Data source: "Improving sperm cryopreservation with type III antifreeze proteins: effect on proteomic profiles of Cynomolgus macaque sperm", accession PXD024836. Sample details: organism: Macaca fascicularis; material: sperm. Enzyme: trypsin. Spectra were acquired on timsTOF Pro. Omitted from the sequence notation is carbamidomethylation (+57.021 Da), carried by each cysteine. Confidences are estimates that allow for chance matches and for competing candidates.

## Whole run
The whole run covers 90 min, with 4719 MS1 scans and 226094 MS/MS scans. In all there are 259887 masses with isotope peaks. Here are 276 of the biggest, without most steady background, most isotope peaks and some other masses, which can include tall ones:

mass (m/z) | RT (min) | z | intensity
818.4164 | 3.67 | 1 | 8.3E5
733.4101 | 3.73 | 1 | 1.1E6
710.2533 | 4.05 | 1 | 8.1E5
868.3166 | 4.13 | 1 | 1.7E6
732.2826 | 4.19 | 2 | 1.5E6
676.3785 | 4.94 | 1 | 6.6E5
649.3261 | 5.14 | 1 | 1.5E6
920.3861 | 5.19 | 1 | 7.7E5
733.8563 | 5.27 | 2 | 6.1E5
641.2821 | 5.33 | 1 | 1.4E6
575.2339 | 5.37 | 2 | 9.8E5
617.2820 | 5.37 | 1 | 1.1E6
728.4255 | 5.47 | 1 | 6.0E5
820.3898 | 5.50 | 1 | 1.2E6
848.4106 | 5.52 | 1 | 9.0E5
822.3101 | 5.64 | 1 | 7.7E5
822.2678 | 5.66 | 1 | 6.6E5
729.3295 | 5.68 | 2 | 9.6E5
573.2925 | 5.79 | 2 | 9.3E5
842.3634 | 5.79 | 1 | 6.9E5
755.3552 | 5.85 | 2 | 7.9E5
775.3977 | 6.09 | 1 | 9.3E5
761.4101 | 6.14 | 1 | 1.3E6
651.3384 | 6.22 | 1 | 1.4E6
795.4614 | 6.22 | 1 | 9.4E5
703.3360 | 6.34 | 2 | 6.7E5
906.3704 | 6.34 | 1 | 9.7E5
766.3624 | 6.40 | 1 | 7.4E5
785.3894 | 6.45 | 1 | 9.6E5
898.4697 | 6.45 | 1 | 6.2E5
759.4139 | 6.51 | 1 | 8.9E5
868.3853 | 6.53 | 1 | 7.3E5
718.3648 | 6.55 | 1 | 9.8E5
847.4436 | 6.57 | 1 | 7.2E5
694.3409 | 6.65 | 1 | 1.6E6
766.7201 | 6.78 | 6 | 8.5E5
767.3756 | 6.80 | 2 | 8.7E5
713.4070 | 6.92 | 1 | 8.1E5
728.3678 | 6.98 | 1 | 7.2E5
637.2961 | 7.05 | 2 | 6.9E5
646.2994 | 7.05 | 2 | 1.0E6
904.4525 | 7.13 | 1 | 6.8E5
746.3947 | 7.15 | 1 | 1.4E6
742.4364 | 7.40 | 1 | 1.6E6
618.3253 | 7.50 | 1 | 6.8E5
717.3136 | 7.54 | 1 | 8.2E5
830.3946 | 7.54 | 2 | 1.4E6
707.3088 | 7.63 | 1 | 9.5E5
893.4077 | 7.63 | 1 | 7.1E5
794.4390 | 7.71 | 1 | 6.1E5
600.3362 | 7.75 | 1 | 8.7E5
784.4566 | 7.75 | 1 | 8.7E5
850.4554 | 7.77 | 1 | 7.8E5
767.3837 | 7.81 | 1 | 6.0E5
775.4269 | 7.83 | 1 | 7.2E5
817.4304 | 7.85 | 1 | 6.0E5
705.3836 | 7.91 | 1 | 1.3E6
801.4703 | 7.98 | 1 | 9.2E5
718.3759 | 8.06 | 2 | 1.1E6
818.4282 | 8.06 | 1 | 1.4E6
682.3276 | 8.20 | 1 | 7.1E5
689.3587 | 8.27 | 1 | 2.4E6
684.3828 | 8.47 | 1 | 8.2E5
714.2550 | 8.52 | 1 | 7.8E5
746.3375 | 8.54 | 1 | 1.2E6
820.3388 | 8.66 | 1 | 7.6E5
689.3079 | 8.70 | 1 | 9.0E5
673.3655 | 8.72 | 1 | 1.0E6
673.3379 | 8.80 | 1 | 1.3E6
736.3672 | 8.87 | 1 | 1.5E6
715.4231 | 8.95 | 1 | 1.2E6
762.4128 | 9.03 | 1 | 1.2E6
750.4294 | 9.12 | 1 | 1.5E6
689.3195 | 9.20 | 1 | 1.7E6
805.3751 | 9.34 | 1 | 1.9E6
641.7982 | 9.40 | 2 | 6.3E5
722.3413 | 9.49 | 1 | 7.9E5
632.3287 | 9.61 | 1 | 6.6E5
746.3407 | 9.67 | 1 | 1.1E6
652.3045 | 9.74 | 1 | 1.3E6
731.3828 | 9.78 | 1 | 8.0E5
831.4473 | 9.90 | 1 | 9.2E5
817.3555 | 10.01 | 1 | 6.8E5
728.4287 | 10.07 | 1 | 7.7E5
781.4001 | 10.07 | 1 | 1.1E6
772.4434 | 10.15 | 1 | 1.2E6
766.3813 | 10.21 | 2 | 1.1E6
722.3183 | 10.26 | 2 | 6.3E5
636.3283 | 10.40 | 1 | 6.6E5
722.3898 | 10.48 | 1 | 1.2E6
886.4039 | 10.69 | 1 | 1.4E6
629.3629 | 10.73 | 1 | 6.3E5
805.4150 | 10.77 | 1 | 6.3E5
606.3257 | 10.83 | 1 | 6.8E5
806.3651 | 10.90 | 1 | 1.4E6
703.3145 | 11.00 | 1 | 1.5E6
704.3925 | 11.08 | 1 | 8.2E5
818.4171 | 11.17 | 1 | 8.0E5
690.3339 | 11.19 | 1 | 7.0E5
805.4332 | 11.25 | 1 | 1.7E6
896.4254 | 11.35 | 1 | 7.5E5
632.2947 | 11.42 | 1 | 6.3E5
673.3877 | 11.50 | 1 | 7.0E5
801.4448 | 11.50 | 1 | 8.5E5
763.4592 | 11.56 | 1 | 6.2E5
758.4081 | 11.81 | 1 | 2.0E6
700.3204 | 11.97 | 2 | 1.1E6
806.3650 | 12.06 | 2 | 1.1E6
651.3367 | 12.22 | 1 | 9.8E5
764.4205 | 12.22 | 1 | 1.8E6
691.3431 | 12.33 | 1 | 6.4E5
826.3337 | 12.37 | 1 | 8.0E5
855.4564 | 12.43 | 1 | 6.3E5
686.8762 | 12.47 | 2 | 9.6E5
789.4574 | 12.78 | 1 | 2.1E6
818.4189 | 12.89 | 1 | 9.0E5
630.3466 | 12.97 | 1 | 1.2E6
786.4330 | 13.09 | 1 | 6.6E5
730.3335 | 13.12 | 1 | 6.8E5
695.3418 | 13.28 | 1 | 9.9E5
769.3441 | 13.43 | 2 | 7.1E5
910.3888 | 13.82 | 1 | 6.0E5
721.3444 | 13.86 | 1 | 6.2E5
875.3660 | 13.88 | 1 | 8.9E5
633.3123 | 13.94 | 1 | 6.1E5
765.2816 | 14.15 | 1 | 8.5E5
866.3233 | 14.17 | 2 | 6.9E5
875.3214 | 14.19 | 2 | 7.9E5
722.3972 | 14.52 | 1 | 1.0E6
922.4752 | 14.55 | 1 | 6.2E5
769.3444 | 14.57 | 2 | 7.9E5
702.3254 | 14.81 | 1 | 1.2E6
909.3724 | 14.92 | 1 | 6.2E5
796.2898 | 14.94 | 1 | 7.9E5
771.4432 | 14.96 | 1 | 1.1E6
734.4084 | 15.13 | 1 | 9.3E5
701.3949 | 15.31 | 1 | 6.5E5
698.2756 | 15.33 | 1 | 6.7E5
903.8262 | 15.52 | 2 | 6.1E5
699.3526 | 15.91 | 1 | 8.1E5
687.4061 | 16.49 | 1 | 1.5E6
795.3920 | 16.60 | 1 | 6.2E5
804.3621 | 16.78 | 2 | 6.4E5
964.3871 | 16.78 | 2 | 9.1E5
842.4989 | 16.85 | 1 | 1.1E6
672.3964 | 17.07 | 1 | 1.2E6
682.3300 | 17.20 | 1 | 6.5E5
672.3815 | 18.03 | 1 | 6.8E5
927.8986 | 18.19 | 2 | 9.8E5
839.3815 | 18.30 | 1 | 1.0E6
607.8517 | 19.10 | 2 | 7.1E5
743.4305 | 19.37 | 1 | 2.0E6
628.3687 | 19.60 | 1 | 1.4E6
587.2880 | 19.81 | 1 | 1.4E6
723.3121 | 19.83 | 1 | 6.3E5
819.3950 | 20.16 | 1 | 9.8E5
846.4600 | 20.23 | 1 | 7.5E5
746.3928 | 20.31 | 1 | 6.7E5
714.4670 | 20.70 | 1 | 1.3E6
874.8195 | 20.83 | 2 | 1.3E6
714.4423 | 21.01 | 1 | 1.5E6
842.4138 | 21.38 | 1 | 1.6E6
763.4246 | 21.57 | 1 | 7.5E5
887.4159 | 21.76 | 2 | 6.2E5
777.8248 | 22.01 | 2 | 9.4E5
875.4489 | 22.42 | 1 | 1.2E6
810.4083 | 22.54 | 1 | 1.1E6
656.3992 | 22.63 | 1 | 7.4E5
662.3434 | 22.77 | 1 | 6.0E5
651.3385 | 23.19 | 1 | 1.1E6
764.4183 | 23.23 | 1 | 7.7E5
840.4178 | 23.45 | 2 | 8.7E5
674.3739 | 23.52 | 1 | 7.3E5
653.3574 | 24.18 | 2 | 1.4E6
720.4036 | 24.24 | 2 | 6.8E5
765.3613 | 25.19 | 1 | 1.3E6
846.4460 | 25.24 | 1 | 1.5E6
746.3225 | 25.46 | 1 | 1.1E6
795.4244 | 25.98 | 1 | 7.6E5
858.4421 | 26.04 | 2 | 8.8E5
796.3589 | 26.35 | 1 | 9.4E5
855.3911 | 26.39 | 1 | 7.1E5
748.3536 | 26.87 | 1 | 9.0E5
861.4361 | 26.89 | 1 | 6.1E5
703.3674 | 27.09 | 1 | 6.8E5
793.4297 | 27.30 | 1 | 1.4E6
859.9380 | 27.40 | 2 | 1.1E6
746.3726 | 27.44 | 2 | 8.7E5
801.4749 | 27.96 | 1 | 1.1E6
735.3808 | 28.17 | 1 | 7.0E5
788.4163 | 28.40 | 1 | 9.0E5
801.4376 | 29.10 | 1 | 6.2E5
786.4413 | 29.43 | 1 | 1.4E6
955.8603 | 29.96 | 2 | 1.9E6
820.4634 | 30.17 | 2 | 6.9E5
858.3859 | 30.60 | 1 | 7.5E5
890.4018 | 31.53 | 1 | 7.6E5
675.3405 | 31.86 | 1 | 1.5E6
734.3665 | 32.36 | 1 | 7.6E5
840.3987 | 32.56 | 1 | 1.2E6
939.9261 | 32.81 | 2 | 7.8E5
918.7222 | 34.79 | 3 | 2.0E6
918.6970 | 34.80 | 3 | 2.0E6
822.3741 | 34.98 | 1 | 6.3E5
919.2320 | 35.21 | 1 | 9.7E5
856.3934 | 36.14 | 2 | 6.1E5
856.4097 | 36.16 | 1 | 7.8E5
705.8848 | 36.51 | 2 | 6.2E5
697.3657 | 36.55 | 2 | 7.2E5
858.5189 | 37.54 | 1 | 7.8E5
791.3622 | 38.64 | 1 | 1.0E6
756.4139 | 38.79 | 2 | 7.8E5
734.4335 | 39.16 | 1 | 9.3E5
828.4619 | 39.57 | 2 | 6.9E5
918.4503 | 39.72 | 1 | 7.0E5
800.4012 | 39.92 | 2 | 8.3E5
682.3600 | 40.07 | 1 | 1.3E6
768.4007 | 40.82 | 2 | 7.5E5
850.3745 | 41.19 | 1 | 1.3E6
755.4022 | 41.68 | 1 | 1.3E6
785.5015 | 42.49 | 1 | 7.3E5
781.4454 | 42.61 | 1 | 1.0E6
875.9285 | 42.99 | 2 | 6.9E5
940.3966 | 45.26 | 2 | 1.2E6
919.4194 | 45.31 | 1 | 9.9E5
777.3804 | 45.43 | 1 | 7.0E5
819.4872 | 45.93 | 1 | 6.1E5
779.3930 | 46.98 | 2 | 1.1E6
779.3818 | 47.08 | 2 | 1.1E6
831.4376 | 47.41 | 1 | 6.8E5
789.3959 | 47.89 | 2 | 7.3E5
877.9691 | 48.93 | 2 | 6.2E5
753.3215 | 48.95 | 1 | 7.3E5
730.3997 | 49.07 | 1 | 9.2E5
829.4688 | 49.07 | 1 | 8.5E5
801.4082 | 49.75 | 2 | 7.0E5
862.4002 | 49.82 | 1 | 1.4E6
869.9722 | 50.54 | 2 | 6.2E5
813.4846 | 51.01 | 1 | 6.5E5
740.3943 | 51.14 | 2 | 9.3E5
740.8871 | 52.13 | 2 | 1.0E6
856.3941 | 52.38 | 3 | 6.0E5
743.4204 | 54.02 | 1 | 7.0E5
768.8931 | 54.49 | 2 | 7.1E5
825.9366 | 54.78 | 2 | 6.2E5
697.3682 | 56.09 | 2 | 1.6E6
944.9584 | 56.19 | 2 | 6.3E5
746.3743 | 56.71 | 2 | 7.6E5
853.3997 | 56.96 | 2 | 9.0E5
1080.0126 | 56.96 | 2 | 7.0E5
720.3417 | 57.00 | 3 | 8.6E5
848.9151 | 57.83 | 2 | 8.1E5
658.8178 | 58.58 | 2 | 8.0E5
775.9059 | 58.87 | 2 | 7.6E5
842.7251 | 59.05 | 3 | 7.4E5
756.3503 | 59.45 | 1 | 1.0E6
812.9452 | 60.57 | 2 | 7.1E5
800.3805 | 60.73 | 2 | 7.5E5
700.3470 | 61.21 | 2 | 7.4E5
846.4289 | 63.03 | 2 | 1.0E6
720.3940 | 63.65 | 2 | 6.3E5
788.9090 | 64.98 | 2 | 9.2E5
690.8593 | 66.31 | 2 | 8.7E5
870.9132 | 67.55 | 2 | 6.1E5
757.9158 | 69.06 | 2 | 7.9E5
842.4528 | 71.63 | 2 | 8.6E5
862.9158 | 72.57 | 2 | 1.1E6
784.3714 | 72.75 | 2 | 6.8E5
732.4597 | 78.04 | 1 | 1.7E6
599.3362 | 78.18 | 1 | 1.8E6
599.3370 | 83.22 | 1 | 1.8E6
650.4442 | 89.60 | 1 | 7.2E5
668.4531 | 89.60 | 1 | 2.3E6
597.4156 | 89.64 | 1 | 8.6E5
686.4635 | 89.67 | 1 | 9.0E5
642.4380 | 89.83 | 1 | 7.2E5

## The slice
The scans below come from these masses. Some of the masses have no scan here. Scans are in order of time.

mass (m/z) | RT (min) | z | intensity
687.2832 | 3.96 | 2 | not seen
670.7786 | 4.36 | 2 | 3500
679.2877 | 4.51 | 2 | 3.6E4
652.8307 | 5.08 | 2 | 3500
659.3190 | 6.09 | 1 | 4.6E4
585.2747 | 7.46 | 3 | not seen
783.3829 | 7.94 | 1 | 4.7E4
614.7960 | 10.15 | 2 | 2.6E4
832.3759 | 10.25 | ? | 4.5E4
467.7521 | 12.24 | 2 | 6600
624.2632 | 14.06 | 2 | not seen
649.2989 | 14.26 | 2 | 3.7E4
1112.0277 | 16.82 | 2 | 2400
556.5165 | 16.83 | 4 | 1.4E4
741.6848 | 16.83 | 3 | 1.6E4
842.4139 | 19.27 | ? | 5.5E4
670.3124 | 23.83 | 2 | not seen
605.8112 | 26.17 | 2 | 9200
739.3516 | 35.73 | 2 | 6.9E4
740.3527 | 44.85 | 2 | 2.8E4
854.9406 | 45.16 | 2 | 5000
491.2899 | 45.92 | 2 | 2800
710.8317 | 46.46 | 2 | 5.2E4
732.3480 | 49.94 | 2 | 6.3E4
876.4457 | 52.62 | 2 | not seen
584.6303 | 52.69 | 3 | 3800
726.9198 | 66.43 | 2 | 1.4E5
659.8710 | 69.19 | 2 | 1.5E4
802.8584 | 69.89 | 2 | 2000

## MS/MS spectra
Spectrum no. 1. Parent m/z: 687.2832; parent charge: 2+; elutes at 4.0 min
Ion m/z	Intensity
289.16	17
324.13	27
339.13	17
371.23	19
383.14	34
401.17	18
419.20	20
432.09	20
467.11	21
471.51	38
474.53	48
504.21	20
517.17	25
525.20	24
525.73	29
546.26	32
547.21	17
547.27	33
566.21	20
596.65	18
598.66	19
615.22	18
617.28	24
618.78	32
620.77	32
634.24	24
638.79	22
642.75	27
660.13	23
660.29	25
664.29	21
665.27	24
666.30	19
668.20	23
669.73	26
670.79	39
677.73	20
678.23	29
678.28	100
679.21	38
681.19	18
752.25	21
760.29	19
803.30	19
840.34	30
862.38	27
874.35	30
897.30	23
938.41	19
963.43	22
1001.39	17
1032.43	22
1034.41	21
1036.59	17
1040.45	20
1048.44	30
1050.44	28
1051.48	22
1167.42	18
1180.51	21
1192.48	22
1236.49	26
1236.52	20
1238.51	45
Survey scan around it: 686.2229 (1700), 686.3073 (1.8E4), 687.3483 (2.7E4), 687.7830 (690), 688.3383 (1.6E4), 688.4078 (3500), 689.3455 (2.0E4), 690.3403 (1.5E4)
Interpreted peaks: y2 +NR = 289.16, y4 +QE = 546.26, y6 +W[+15.9949]N = 862.38, y7 +T = 963.43, y8^2+ +S = 525.73, y10 +GE = 1236.52, b3 +HGE = 324.13, y8-18 = 1032.43, p-18^2+ = 678.28
Putative IDs:
1. HGESTW[+15.9949]NQENR 0.60

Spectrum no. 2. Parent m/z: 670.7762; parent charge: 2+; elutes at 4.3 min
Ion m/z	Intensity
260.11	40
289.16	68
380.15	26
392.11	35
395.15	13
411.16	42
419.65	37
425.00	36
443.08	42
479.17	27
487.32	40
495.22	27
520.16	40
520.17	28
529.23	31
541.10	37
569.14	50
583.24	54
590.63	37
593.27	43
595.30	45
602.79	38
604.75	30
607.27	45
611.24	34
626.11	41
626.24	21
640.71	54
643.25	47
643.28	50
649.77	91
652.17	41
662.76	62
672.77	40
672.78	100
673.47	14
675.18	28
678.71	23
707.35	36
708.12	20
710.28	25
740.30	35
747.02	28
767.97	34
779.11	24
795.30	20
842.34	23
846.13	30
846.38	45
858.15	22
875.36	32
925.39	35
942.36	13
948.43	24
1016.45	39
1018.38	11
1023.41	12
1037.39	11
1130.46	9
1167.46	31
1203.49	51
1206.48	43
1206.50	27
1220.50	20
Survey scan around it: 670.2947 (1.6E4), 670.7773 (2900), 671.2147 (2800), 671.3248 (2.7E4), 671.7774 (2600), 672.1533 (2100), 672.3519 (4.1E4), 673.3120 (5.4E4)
Interpreted peaks: y2 +NR = 289.16, y5 +N[-17.0265]QE = 643.28, y10 = 1203.49, b4 = 411.16, b7 +TWN[-17.0265] = 795.30, y4-17 = 529.23, y5-17 = 626.24
Putative IDs:
1. HGESTWN[-17.0265]QENR 0.25
2. HGESTWNQ[-17.0265]ENR 0.10
The peaks do not settle the modification site.

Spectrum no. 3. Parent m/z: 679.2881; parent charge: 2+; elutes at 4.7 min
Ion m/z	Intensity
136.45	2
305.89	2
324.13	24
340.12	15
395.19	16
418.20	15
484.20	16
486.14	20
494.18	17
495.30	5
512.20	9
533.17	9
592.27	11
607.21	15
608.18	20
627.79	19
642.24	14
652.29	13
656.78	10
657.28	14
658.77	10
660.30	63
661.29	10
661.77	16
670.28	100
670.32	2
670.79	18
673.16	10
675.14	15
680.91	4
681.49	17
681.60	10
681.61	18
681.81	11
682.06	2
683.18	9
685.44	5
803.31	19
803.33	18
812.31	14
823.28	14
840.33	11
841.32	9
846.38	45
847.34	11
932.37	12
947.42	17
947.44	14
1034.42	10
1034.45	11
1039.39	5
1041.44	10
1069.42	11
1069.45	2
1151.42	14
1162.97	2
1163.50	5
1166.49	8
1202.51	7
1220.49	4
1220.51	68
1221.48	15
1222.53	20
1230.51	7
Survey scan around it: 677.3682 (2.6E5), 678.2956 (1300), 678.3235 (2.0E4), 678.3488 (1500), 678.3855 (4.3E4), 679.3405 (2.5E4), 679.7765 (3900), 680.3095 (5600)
Interpreted peaks: y3 +ENR = 418.20, y5 +NQ = 660.30, y6 +W = 846.38, y7 +T = 947.44, y8 +S = 1034.45, y9 +E = 1163.50, y10 +G = 1220.51, b3 +HGE = 324.13, b5 +ST = 512.20, b7 +WN = 812.31, b9 +QE = 1069.42, y10-18 = 1202.51, a9 = 1041.44, p-18^2+ = 670.28, p-17^2+ = 670.79
Putative IDs:
1. HGESTWNQENR 0.99

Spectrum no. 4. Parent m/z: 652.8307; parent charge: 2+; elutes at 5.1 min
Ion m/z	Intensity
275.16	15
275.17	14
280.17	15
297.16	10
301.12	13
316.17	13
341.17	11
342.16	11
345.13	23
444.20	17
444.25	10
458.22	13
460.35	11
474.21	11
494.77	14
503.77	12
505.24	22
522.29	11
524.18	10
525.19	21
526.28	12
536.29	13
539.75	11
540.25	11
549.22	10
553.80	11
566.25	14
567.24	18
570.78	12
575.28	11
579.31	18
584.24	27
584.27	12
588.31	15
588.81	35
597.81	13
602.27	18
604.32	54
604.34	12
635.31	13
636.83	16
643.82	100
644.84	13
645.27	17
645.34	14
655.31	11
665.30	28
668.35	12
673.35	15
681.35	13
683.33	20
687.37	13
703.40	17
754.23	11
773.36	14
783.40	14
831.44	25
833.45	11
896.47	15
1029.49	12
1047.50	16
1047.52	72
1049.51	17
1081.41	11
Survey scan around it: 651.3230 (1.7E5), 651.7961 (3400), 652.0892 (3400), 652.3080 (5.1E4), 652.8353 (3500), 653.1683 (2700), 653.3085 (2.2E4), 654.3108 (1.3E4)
Interpreted peaks: y2 +QK = 275.17, y5 +VET = 604.34, y6 +V = 703.40, y7 +Q = 831.44, y9 +TD = 1047.52, y10^2+ +K = 588.31, b4 = 474.21, b5 +Q = 602.27, y10-18^2+ = 579.31, b3-18 = 341.17, b3-17 = 342.16, b5-18 = 584.27, b6-18 = 683.33, b7-17 = 783.40, b10-18^2+ = 570.78, p-18^2+ = 643.82, VETQ internal = 458.22
Putative IDs:
1. EKTDQVVETQK 0.99

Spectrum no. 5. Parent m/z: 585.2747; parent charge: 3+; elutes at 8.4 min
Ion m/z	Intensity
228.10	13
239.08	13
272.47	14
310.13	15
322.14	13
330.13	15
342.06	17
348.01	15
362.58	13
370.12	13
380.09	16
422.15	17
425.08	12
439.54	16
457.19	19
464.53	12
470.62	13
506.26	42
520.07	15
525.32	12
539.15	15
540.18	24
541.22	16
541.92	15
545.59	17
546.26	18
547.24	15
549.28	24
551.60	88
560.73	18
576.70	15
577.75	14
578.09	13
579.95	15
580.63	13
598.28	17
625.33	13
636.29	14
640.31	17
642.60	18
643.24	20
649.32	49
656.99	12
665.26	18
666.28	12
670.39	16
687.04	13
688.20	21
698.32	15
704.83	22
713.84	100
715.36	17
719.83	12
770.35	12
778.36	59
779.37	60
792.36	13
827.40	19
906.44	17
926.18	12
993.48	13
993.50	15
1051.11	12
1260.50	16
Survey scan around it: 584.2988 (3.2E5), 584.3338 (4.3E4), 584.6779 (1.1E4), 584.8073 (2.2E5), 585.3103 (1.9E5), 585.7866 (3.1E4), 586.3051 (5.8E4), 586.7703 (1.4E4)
Interpreted peaks: y5 = 670.39, y9^2+ = 549.28, y11^2+ +EA = 649.32, y12^2+ +E = 713.84, y13^2+ +E = 778.36, y14^3+ +P = 551.60, b4 = 457.19, y8-17 = 993.50, y11-18^2+ = 640.31, y12-18^2+ = 704.83, EEA internal = 330.13, PEEEAS internal = 643.24
Putative IDs:
1. TPEEEASPNEERPLR 0.90

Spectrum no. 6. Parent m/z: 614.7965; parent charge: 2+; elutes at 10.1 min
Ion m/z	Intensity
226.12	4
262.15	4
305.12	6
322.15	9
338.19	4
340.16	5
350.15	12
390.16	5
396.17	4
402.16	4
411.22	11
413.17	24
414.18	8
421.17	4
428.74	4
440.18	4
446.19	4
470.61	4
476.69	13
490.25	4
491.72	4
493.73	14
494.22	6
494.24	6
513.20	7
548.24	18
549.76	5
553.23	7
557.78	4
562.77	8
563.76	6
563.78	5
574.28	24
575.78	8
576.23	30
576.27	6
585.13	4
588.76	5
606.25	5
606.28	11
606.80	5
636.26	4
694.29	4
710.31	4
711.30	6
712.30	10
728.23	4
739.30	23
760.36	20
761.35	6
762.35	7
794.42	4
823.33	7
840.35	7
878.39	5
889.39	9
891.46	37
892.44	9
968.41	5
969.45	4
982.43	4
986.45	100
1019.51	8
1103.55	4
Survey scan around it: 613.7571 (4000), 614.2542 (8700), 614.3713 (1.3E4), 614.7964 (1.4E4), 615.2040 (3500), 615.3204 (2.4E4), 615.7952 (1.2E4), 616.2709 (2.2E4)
Interpreted peaks: y3 +YTK = 411.22, y4 +Y = 574.28, y5 +W = 760.36, y6 +E = 889.39, y7 +P = 986.45, y7^2+ = 493.73, y8^2+ +K = 557.78, y7-17 = 969.45, b2-17 = 226.12, p-17^2+ = 606.28, PEWYY internal = 739.30, PEWYYT internal = 840.35
Putative IDs:
1. NKPEWYYTK 0.99

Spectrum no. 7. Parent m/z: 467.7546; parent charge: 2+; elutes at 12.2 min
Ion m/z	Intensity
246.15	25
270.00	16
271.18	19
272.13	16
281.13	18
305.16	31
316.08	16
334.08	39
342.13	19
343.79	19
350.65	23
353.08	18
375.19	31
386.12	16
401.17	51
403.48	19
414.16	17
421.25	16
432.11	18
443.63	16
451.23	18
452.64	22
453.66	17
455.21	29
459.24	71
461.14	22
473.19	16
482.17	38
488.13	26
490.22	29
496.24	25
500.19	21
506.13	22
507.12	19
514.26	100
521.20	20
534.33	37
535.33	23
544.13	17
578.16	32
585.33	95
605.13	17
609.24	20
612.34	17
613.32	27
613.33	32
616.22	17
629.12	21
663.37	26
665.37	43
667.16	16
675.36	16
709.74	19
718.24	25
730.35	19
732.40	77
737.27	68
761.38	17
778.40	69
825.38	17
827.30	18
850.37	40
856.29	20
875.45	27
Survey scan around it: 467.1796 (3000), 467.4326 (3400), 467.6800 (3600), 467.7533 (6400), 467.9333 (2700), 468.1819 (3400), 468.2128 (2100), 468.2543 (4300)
Interpreted peaks: y3 +VFR = 421.25, y4 +L = 534.33, y5 +E = 663.37, y6 +D = 778.40, b2 +RD = 272.13, b3 +E = 401.17, b4 +L = 514.26, b5 +V = 613.33, y2-17 = 305.16, y6-17 = 761.38, b4-18 = 496.24, a5 = 585.33, p-17^2+ = 459.24
Putative IDs:
1. RDELVFR 0.60

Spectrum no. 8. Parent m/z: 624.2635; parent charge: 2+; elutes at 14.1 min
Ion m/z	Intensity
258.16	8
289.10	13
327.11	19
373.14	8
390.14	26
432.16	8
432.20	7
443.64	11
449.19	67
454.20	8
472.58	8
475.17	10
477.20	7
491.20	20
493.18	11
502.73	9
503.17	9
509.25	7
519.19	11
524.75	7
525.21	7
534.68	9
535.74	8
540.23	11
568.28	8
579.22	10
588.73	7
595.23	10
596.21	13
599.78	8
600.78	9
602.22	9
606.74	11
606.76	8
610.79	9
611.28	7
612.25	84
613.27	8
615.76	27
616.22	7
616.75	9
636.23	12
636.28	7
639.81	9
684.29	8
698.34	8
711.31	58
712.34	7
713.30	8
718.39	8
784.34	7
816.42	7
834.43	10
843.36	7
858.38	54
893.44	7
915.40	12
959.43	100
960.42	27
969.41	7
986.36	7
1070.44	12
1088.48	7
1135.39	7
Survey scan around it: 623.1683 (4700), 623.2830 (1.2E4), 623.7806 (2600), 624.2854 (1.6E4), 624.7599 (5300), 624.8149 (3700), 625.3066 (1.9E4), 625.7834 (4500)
Interpreted peaks: y4 = 449.19, y5 +Y = 612.25, y6 +V = 711.31, y7 +F = 858.38, y8 +T = 959.43, b2 +CQ = 289.10, b3 +T = 390.14, b5 +FV = 636.28, y4-17 = 432.16, y5-17 = 595.23, y9-17 = 1070.44, y9-17^2+ = 535.74, b4-18 = 519.19, p-17^2+ = 615.76
Putative IDs:
1. CQTFVYGGCR 0.99

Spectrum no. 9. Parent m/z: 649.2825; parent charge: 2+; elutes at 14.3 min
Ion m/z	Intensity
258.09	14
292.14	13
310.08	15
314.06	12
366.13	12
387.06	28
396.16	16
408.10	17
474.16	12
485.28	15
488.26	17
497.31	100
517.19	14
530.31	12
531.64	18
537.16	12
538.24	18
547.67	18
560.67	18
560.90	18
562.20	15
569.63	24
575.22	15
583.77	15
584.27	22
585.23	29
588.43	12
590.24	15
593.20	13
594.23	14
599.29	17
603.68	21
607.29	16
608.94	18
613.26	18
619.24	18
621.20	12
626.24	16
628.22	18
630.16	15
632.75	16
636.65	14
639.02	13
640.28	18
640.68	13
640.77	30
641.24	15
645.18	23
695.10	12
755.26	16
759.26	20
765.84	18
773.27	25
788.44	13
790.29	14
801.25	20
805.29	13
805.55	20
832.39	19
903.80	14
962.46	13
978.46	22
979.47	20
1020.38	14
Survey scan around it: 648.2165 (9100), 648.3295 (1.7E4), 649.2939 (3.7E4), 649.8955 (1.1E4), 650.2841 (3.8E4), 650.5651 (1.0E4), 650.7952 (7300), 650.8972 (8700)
Interpreted peaks: y4 = 497.31, y8 = 978.46, y10^2+ +GM = 583.77, p-18^2+ = 640.28, p-17^2+ = 640.77
Putative IDs:
1. MGMDDNHPRPK 0.35

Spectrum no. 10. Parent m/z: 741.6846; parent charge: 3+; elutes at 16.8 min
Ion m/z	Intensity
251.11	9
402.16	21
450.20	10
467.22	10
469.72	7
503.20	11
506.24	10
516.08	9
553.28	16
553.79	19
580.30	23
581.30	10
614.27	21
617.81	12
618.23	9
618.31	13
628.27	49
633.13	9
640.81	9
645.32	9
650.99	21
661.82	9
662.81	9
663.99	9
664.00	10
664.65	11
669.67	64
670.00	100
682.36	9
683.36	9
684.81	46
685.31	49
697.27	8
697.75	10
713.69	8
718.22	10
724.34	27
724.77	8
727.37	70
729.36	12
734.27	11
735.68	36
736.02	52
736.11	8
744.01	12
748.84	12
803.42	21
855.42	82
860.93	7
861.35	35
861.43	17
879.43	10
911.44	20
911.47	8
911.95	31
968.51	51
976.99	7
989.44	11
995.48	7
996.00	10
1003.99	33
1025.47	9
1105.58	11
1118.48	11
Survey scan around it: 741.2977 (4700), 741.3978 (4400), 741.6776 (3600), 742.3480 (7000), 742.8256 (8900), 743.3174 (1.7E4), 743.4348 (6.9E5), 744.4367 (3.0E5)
Interpreted peaks: y3 +YER = 467.22, y4 +L = 580.30, y5 +F = 727.37, y6 +Q = 855.42, y7 +I = 968.51, y8 +H = 1105.58, y8^2+ = 553.28, y9^2+ +E = 617.81, y12^2+ +KDK = 803.42, y13^2+ +D = 860.93, y14^2+ +T = 911.44, y16^2+ +GQ = 1003.99, b4 = 402.16, b5 +T = 503.20, b6 +D = 618.23, b8 +KD = 861.35, b9 +K = 989.44, b10 +E = 1118.48, b11^2+ +H = 628.27, b12^2+ +I = 684.81, b13^2+ +Q = 748.84, y3-17 = 450.20, y16-17^2+ = 995.48, p-18^3+ = 735.68, p-17^3+ = 736.02, y8^2+ 13C = 553.79, y9^2+ 13C = 618.31, b12^2+ 13C = 685.31, y14^2+ 13C = 911.95
Putative IDs:
1. SEGQTDKDKEHIQFLYER 0.99

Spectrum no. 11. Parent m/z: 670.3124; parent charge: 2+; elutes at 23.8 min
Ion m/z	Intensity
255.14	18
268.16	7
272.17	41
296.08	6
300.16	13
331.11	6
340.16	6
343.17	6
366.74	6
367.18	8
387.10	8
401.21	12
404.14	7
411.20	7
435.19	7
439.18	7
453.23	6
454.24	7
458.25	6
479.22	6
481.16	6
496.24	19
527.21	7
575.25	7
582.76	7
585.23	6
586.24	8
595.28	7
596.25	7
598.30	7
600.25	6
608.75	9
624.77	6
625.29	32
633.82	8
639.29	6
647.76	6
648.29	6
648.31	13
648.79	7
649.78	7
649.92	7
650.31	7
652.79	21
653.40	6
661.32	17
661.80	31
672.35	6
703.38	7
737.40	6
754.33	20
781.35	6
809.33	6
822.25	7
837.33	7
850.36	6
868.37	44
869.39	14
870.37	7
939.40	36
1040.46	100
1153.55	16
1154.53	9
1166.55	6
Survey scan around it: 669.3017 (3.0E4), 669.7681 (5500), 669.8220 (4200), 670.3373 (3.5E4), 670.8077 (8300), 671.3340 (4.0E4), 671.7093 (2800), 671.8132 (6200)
Interpreted peaks: y4 = 496.24, y5 +E = 625.29, y6 +E = 754.33, y7 +N = 868.37, y8 +A = 939.40, y9 +T = 1040.46, y10 +L = 1153.55, b2 +WL = 300.16, b3 +T = 401.21, y4-17 = 479.22, y7-18 = 850.36, b4-18 = 454.24, a2 = 272.17, p-17^2+ = 661.80
Putative IDs:
1. WLTANEEYTGR 0.99

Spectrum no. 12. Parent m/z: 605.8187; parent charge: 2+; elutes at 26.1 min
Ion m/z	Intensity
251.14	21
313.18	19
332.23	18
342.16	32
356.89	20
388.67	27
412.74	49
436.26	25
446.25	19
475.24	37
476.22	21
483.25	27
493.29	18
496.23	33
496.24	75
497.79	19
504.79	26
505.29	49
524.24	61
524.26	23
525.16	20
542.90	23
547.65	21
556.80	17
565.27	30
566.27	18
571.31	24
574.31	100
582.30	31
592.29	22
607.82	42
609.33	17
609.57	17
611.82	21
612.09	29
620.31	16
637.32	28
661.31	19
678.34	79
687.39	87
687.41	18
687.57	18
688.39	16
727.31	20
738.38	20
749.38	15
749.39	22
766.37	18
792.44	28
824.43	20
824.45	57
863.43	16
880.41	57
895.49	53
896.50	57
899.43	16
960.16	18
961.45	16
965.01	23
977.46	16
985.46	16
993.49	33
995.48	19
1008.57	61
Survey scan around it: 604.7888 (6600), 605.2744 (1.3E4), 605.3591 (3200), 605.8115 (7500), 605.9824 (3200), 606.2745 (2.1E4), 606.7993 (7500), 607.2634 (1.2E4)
Interpreted peaks: y4 = 446.25, y5 +Q = 574.31, y6 +L = 687.39, y7 +H = 824.45, y7^2+ = 412.74, y8 +A = 895.49, y9 +L = 1008.57, y9^2+ = 504.79, b5 = 524.24, b6 +L = 637.32, b8 +QD = 880.41, b9 +L = 993.49, b10-17^2+ = 524.26, a5 = 496.24, a6 = 609.33, y8 13C = 896.50
Putative IDs:
1. SDLAHLQDLAK 0.99

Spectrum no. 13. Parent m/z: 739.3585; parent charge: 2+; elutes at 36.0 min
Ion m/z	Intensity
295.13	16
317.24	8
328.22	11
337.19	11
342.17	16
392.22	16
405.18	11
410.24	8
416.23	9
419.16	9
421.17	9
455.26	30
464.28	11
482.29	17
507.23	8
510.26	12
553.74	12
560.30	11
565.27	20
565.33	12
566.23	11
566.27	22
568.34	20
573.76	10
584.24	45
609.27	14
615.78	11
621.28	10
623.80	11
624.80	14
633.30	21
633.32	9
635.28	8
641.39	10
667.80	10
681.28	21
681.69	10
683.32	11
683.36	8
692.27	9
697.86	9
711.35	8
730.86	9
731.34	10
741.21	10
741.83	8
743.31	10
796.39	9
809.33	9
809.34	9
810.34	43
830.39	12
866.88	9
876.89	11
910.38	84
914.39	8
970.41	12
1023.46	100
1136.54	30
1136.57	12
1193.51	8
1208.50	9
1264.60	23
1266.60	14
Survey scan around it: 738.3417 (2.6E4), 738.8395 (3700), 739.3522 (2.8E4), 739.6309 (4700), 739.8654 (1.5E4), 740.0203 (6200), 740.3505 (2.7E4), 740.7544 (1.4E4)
Interpreted peaks: y4 = 565.27, y6 +DE = 809.34, y7 +T = 910.38, y8 +L = 1023.46, y9 +I = 1136.57, y10 +Q = 1264.60, b3 +NVQ = 342.17, b4 +I = 455.26, b5 +L = 568.34, y10-18^2+ = 623.80, p-17^2+ = 730.86
Putative IDs:
1. NVQILTDEQFDR 0.99

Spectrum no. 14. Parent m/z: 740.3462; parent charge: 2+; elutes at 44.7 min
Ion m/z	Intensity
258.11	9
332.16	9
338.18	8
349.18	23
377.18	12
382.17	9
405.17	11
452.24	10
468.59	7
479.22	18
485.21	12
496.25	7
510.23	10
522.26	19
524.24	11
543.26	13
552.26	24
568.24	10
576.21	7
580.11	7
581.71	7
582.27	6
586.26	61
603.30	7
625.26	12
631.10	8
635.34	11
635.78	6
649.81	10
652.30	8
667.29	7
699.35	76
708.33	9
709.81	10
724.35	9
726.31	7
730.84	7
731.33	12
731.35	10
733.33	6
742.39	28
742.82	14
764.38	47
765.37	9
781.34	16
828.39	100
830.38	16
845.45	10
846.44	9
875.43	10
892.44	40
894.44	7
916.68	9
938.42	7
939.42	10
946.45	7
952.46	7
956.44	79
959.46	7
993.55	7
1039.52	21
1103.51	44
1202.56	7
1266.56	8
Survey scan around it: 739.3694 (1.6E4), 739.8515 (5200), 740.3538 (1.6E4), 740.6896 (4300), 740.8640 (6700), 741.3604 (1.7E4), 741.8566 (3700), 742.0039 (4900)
Interpreted peaks: y2 +YR = 338.18, y3 +M[+15.9949] = 485.21, y4 +T = 586.26, y5 +L = 699.35, y6 +E = 828.39, y7 +Q = 956.44, y8 +F = 1103.51, y8^2+ = 552.26, y9 +Y = 1266.56, b4 = 377.18, b5 +F = 524.24, b6 +Q = 652.30, b7 +E = 781.34, b8 +L = 894.44, y4-64 = 522.26, y4-18 = 568.24, y5-64 = 635.34, y6-64 = 764.38, y7-18 = 938.42, y7-17 = 939.42, y8-64 = 1039.52, y8-18^2+ = 543.26, y9-17^2+ = 625.26, a4 = 349.18, a5 = 496.25, p-18^2+ = 731.35, QE internal = 258.11, AYF internal = 382.17, AYFQ internal = 510.23
Putative IDs:
1. AAAYFQELTM[+15.9949]YR 0.99

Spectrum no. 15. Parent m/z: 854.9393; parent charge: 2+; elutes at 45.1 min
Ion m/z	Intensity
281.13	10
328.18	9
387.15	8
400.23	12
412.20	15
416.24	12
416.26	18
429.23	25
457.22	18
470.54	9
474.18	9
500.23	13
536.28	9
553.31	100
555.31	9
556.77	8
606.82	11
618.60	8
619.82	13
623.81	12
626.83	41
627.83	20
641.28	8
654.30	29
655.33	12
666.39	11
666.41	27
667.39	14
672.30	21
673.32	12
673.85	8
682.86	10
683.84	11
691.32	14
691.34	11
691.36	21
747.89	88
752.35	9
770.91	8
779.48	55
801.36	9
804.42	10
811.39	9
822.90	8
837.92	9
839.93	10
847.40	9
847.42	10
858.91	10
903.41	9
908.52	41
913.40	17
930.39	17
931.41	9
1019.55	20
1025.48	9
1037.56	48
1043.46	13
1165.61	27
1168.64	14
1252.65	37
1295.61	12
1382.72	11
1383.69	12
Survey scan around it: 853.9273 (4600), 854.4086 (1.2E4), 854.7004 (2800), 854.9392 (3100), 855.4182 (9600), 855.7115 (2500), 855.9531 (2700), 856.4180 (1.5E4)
Interpreted peaks: y3 +QLR = 416.26, y4 +H = 553.31, y5 +I = 666.41, y6 +L = 779.48, y7 +E = 908.52, y8 +E = 1037.56, y9 +Q = 1165.61, y10 +S = 1252.65, y10^2+ = 626.83, y11^2+ +E = 691.36, y12^2+ +I = 747.89, b3 +DVI = 328.18, b4 +E = 457.22, b6 +SQ = 672.30, b7 +E = 801.36, b8 +E = 930.39, b9 +L = 1043.46, y4-17 = 536.28, y8-18 = 1019.55, b6-18 = 654.30, b9-18 = 1025.48, a4 = 429.23, QEE internal = 387.15, ESQE internal = 474.18, QEEL internal = 500.23
Putative IDs:
1. DVIESQEELIHQLR 0.99

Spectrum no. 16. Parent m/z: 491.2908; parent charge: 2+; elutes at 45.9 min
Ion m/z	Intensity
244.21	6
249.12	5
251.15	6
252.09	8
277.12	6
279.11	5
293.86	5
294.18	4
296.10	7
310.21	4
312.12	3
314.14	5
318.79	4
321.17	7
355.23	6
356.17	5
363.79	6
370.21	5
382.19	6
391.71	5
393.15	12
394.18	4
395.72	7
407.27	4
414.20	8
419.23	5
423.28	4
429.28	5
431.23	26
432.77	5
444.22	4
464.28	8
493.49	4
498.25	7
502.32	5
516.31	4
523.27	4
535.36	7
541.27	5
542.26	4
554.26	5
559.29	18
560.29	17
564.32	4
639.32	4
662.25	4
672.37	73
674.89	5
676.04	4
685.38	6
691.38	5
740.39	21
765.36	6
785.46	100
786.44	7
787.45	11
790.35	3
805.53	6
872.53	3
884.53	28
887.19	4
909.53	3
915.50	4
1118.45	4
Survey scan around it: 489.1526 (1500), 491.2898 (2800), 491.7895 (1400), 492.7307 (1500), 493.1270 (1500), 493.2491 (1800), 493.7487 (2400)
Interpreted peaks: y4 = 431.23, y5 +Q = 559.29, y6 +L = 672.37, y7 +L = 785.46, y8 +V = 884.53, b3 +PVL = 310.21, y4-17 = 414.20, y5-17 = 542.26, QGQ internal = 314.14
Putative IDs:
1. PVLLQGQAR 0.99

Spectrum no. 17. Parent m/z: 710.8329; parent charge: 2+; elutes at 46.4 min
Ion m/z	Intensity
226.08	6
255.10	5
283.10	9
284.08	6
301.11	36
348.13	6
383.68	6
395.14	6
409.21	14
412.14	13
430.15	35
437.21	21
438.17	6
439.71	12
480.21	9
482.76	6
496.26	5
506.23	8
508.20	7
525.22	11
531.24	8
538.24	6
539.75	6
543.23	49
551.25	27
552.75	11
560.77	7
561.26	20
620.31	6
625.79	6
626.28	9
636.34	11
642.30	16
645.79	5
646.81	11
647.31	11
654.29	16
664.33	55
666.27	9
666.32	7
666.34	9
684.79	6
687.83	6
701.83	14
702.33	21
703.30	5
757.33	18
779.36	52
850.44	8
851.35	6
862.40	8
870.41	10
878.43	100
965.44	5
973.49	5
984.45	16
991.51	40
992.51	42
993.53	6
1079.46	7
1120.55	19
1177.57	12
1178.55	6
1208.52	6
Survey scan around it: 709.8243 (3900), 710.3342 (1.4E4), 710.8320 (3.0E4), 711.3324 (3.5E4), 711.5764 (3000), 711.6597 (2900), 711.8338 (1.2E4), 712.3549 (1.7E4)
Interpreted peaks: nothing assigned
Putative IDs: unidentified

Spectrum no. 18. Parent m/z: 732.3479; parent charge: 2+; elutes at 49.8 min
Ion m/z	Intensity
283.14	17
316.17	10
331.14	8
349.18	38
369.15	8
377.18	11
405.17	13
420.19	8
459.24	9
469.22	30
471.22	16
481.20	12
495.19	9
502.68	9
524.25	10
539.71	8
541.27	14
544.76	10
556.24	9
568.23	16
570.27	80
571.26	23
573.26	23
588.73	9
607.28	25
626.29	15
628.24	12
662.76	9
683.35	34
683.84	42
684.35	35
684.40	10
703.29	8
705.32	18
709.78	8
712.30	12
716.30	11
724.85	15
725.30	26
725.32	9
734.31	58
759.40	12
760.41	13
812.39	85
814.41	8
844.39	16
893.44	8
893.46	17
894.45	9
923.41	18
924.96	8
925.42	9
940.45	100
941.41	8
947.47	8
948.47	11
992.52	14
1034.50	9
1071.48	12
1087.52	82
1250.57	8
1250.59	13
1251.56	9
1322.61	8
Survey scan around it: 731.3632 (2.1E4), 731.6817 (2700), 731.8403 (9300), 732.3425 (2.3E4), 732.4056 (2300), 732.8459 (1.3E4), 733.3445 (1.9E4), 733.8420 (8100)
Compared with scan 14, the neutral mass is about 16.00 Da lighter. Recurring here: that scan's b4 and b5. Moved by the same mass: that scan's y3 to 469.22, y4 to 570.27, y5 to 683.35, y6 to 812.39, y7 to 940.45.
Interpreted peaks: y3 +MYR = 469.22, y4 +T = 570.27, y5 +L = 683.35, y6 +E = 812.39, y7 +Q = 940.45, y8 +F = 1087.52, y9 +Y = 1250.59, b4 = 377.18, b5 +F = 524.25, y7-17 = 923.41, FQE internal = 405.17, YFQE internal = 568.23
Putative IDs:
1. AAAYFQELTMYR 0.99

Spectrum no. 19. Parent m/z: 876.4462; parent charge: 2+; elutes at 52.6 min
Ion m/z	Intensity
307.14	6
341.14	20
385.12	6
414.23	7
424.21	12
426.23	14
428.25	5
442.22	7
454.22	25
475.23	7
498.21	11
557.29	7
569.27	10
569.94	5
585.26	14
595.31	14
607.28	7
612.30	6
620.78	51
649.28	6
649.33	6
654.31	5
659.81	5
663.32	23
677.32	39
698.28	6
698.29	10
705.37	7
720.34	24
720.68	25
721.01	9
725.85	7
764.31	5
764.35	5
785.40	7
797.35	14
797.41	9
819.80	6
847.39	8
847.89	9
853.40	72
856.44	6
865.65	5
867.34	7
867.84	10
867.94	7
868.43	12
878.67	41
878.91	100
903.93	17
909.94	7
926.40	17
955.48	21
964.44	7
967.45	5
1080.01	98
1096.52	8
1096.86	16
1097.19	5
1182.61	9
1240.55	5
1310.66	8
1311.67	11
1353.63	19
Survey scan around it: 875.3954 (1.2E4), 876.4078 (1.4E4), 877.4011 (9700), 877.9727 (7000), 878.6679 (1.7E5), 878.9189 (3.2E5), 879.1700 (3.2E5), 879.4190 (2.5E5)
Interpreted peaks: y3 +WNR = 475.23, y4 +H = 612.30, y7 +PVF = 955.48, y10 +GGL = 1182.61, y11 +Q = 1310.66, y12^2+ +V = 705.37, b5 = 442.22, b9 = 797.41, b5-18 = 424.21, a5 = 414.23, p-17^2+ = 867.94, p-17^2+ 13C = 868.43, y11 13C = 1311.67
Putative IDs:
1. SGPTVQGGLPVFHWNR 0.75

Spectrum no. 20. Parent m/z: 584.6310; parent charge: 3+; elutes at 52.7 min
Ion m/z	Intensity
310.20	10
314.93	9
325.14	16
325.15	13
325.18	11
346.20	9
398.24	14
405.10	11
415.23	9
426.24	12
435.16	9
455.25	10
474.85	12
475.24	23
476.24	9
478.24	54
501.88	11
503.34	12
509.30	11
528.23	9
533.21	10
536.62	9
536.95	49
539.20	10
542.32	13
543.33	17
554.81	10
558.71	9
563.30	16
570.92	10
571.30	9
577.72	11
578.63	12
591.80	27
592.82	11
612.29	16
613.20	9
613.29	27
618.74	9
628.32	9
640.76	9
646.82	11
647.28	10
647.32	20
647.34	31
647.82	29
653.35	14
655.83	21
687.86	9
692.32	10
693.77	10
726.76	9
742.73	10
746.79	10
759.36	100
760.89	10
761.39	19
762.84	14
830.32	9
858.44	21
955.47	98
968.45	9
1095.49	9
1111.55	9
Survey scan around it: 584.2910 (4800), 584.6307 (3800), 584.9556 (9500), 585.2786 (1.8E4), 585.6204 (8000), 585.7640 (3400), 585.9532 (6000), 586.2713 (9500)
Interpreted peaks: y3 +WNR = 475.24, y4 +H = 612.29, y5 +F = 759.36, y6 +V = 858.44, y7 +P = 955.47, y7^2+ = 478.24, y9^2+ +GL = 563.30, y10^2+ +G = 591.80, y11^2+ +Q = 655.83, y14^3+ +PTV = 536.62, y11-17^2+ = 647.32, b4-18 = 325.14, p-18^3+ = 578.63, GGLP internal = 325.18, y11-17^2+ 13C = 647.82
Putative IDs:
1. SGPTVQGGLPVFHWNR 0.90

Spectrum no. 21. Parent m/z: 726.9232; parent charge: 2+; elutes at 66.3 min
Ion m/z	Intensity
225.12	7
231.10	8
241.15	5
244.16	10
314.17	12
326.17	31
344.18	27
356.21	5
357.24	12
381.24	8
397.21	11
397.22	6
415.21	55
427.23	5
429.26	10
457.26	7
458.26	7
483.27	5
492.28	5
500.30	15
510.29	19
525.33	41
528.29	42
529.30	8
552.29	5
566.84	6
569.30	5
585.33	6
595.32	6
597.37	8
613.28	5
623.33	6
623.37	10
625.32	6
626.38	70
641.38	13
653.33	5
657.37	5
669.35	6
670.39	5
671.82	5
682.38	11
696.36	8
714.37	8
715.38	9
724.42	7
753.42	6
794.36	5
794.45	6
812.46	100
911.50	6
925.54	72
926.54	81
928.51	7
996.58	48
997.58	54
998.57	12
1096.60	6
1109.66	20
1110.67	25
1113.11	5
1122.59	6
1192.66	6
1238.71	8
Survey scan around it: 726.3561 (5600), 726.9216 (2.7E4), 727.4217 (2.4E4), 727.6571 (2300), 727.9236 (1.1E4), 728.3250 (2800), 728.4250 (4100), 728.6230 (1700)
Interpreted peaks: y2 +PK = 244.16, y3 +L = 357.24, y5 +PA = 525.33, y6 +T = 626.38, y7 +W = 812.46, y8 +L = 925.54, y9 +A = 996.58, y10 +L = 1109.66, y11 +E = 1238.71, b3 +ITE = 344.18, b4 +L = 457.26, b5 +A = 528.29, b6 +L = 641.38, b8 +WT = 928.51, b10 +PA = 1096.60, y7-18 = 794.45, b3-18 = 326.17, b5-18 = 510.29, b6-18 = 623.37, a4 = 429.26, a5 = 500.30, TE internal = 231.10, ELA internal = 314.17, TELA internal = 415.21, y8 13C = 926.54, y9 13C = 997.58, y10 13C = 1110.67
Putative IDs:
1. ITELALWTPALPK 0.99

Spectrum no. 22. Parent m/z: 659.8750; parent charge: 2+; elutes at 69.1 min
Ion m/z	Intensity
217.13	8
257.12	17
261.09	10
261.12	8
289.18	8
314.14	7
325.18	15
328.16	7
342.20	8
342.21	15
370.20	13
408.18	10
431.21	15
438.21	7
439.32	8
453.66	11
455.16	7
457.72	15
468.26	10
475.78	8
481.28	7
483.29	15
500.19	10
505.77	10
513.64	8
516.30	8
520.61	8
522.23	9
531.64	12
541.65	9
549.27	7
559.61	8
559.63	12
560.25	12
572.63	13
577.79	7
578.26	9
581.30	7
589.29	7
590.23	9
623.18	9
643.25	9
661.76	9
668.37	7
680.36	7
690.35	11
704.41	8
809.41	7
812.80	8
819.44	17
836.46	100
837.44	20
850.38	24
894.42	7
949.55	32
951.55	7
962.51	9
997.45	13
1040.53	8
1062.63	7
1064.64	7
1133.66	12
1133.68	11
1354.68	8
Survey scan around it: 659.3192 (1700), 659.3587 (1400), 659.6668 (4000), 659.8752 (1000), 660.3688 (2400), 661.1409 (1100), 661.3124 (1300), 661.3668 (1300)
Interpreted peaks: y5 = 668.37, y7 +PA = 836.46, y8 +I = 949.55, y9 +I = 1062.63, y10 +A = 1133.68, b3 +GQA = 257.12, b4 +I = 370.20, b5 +I = 483.29, y7-17 = 819.44, a4 = 342.21, PAFNFL internal = 690.35
Putative IDs:
1. GQAIIPAFNFLK 0.90

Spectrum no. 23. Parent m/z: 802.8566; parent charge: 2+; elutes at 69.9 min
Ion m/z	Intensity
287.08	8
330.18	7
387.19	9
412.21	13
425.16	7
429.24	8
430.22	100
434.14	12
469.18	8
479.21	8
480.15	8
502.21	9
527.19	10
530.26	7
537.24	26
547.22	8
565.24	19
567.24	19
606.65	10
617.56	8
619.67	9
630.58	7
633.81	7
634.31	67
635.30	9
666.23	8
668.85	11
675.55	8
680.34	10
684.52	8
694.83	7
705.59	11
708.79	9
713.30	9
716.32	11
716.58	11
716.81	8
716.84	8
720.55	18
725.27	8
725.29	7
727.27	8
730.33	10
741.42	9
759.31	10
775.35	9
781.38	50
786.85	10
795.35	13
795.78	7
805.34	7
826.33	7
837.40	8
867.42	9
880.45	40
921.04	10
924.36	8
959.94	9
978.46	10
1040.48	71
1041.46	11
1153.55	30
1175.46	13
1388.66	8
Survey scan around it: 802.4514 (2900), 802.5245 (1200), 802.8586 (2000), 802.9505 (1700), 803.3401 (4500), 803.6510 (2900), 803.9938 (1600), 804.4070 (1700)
Interpreted peaks: y4 = 430.22, y6 +GF = 634.31, y7 +F = 781.38, y8 +V = 880.45, y9 +C = 1040.48, y10 +L = 1153.55, b5 = 565.24, b6 +C = 725.27, y4-18 = 412.21, b3-18 = 287.08, b4-18 = 434.14, b5-18 = 547.22
Putative IDs:
1. GCSFLCVFGFPGEK 0.90

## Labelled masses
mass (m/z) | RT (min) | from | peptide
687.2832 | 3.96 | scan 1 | HGESTW[+15.9949]NQENR (uncertain)
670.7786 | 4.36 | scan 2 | HGESTWN[-17.0265]QENR (only a guess)
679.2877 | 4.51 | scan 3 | HGESTWNQENR
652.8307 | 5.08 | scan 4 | EKTDQVVETQK
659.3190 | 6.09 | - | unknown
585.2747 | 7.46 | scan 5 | TPEEEASPNEERPLR
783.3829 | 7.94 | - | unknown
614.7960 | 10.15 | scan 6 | NKPEWYYTK
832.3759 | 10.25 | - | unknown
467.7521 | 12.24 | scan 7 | RDELVFR (uncertain)
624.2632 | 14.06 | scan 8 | CQTFVYGGCR
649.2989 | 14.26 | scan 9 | MGMDDNHPRPK (only a guess)
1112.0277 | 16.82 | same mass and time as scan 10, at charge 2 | SEGQTDKDKEHIQFLYER
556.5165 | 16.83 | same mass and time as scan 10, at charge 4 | SEGQTDKDKEHIQFLYER
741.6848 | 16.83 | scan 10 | SEGQTDKDKEHIQFLYER
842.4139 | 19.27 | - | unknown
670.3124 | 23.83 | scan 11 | WLTANEEYTGR
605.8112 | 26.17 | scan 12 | SDLAHLQDLAK
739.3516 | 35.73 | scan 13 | NVQILTDEQFDR
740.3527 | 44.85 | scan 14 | AAAYFQELTM[+15.9949]YR
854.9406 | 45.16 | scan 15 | DVIESQEELIHQLR
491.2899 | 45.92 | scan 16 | PVLLQGQAR
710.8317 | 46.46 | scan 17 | unknown
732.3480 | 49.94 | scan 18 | AAAYFQELTMYR
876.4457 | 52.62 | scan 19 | SGPTVQGGLPVFHWNR (uncertain)
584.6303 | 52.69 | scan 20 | SGPTVQGGLPVFHWNR
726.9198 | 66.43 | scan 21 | ITELALWTPALPK
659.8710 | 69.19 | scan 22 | GQAIIPAFNFLK
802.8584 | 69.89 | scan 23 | GCSFLCVFGFPGEK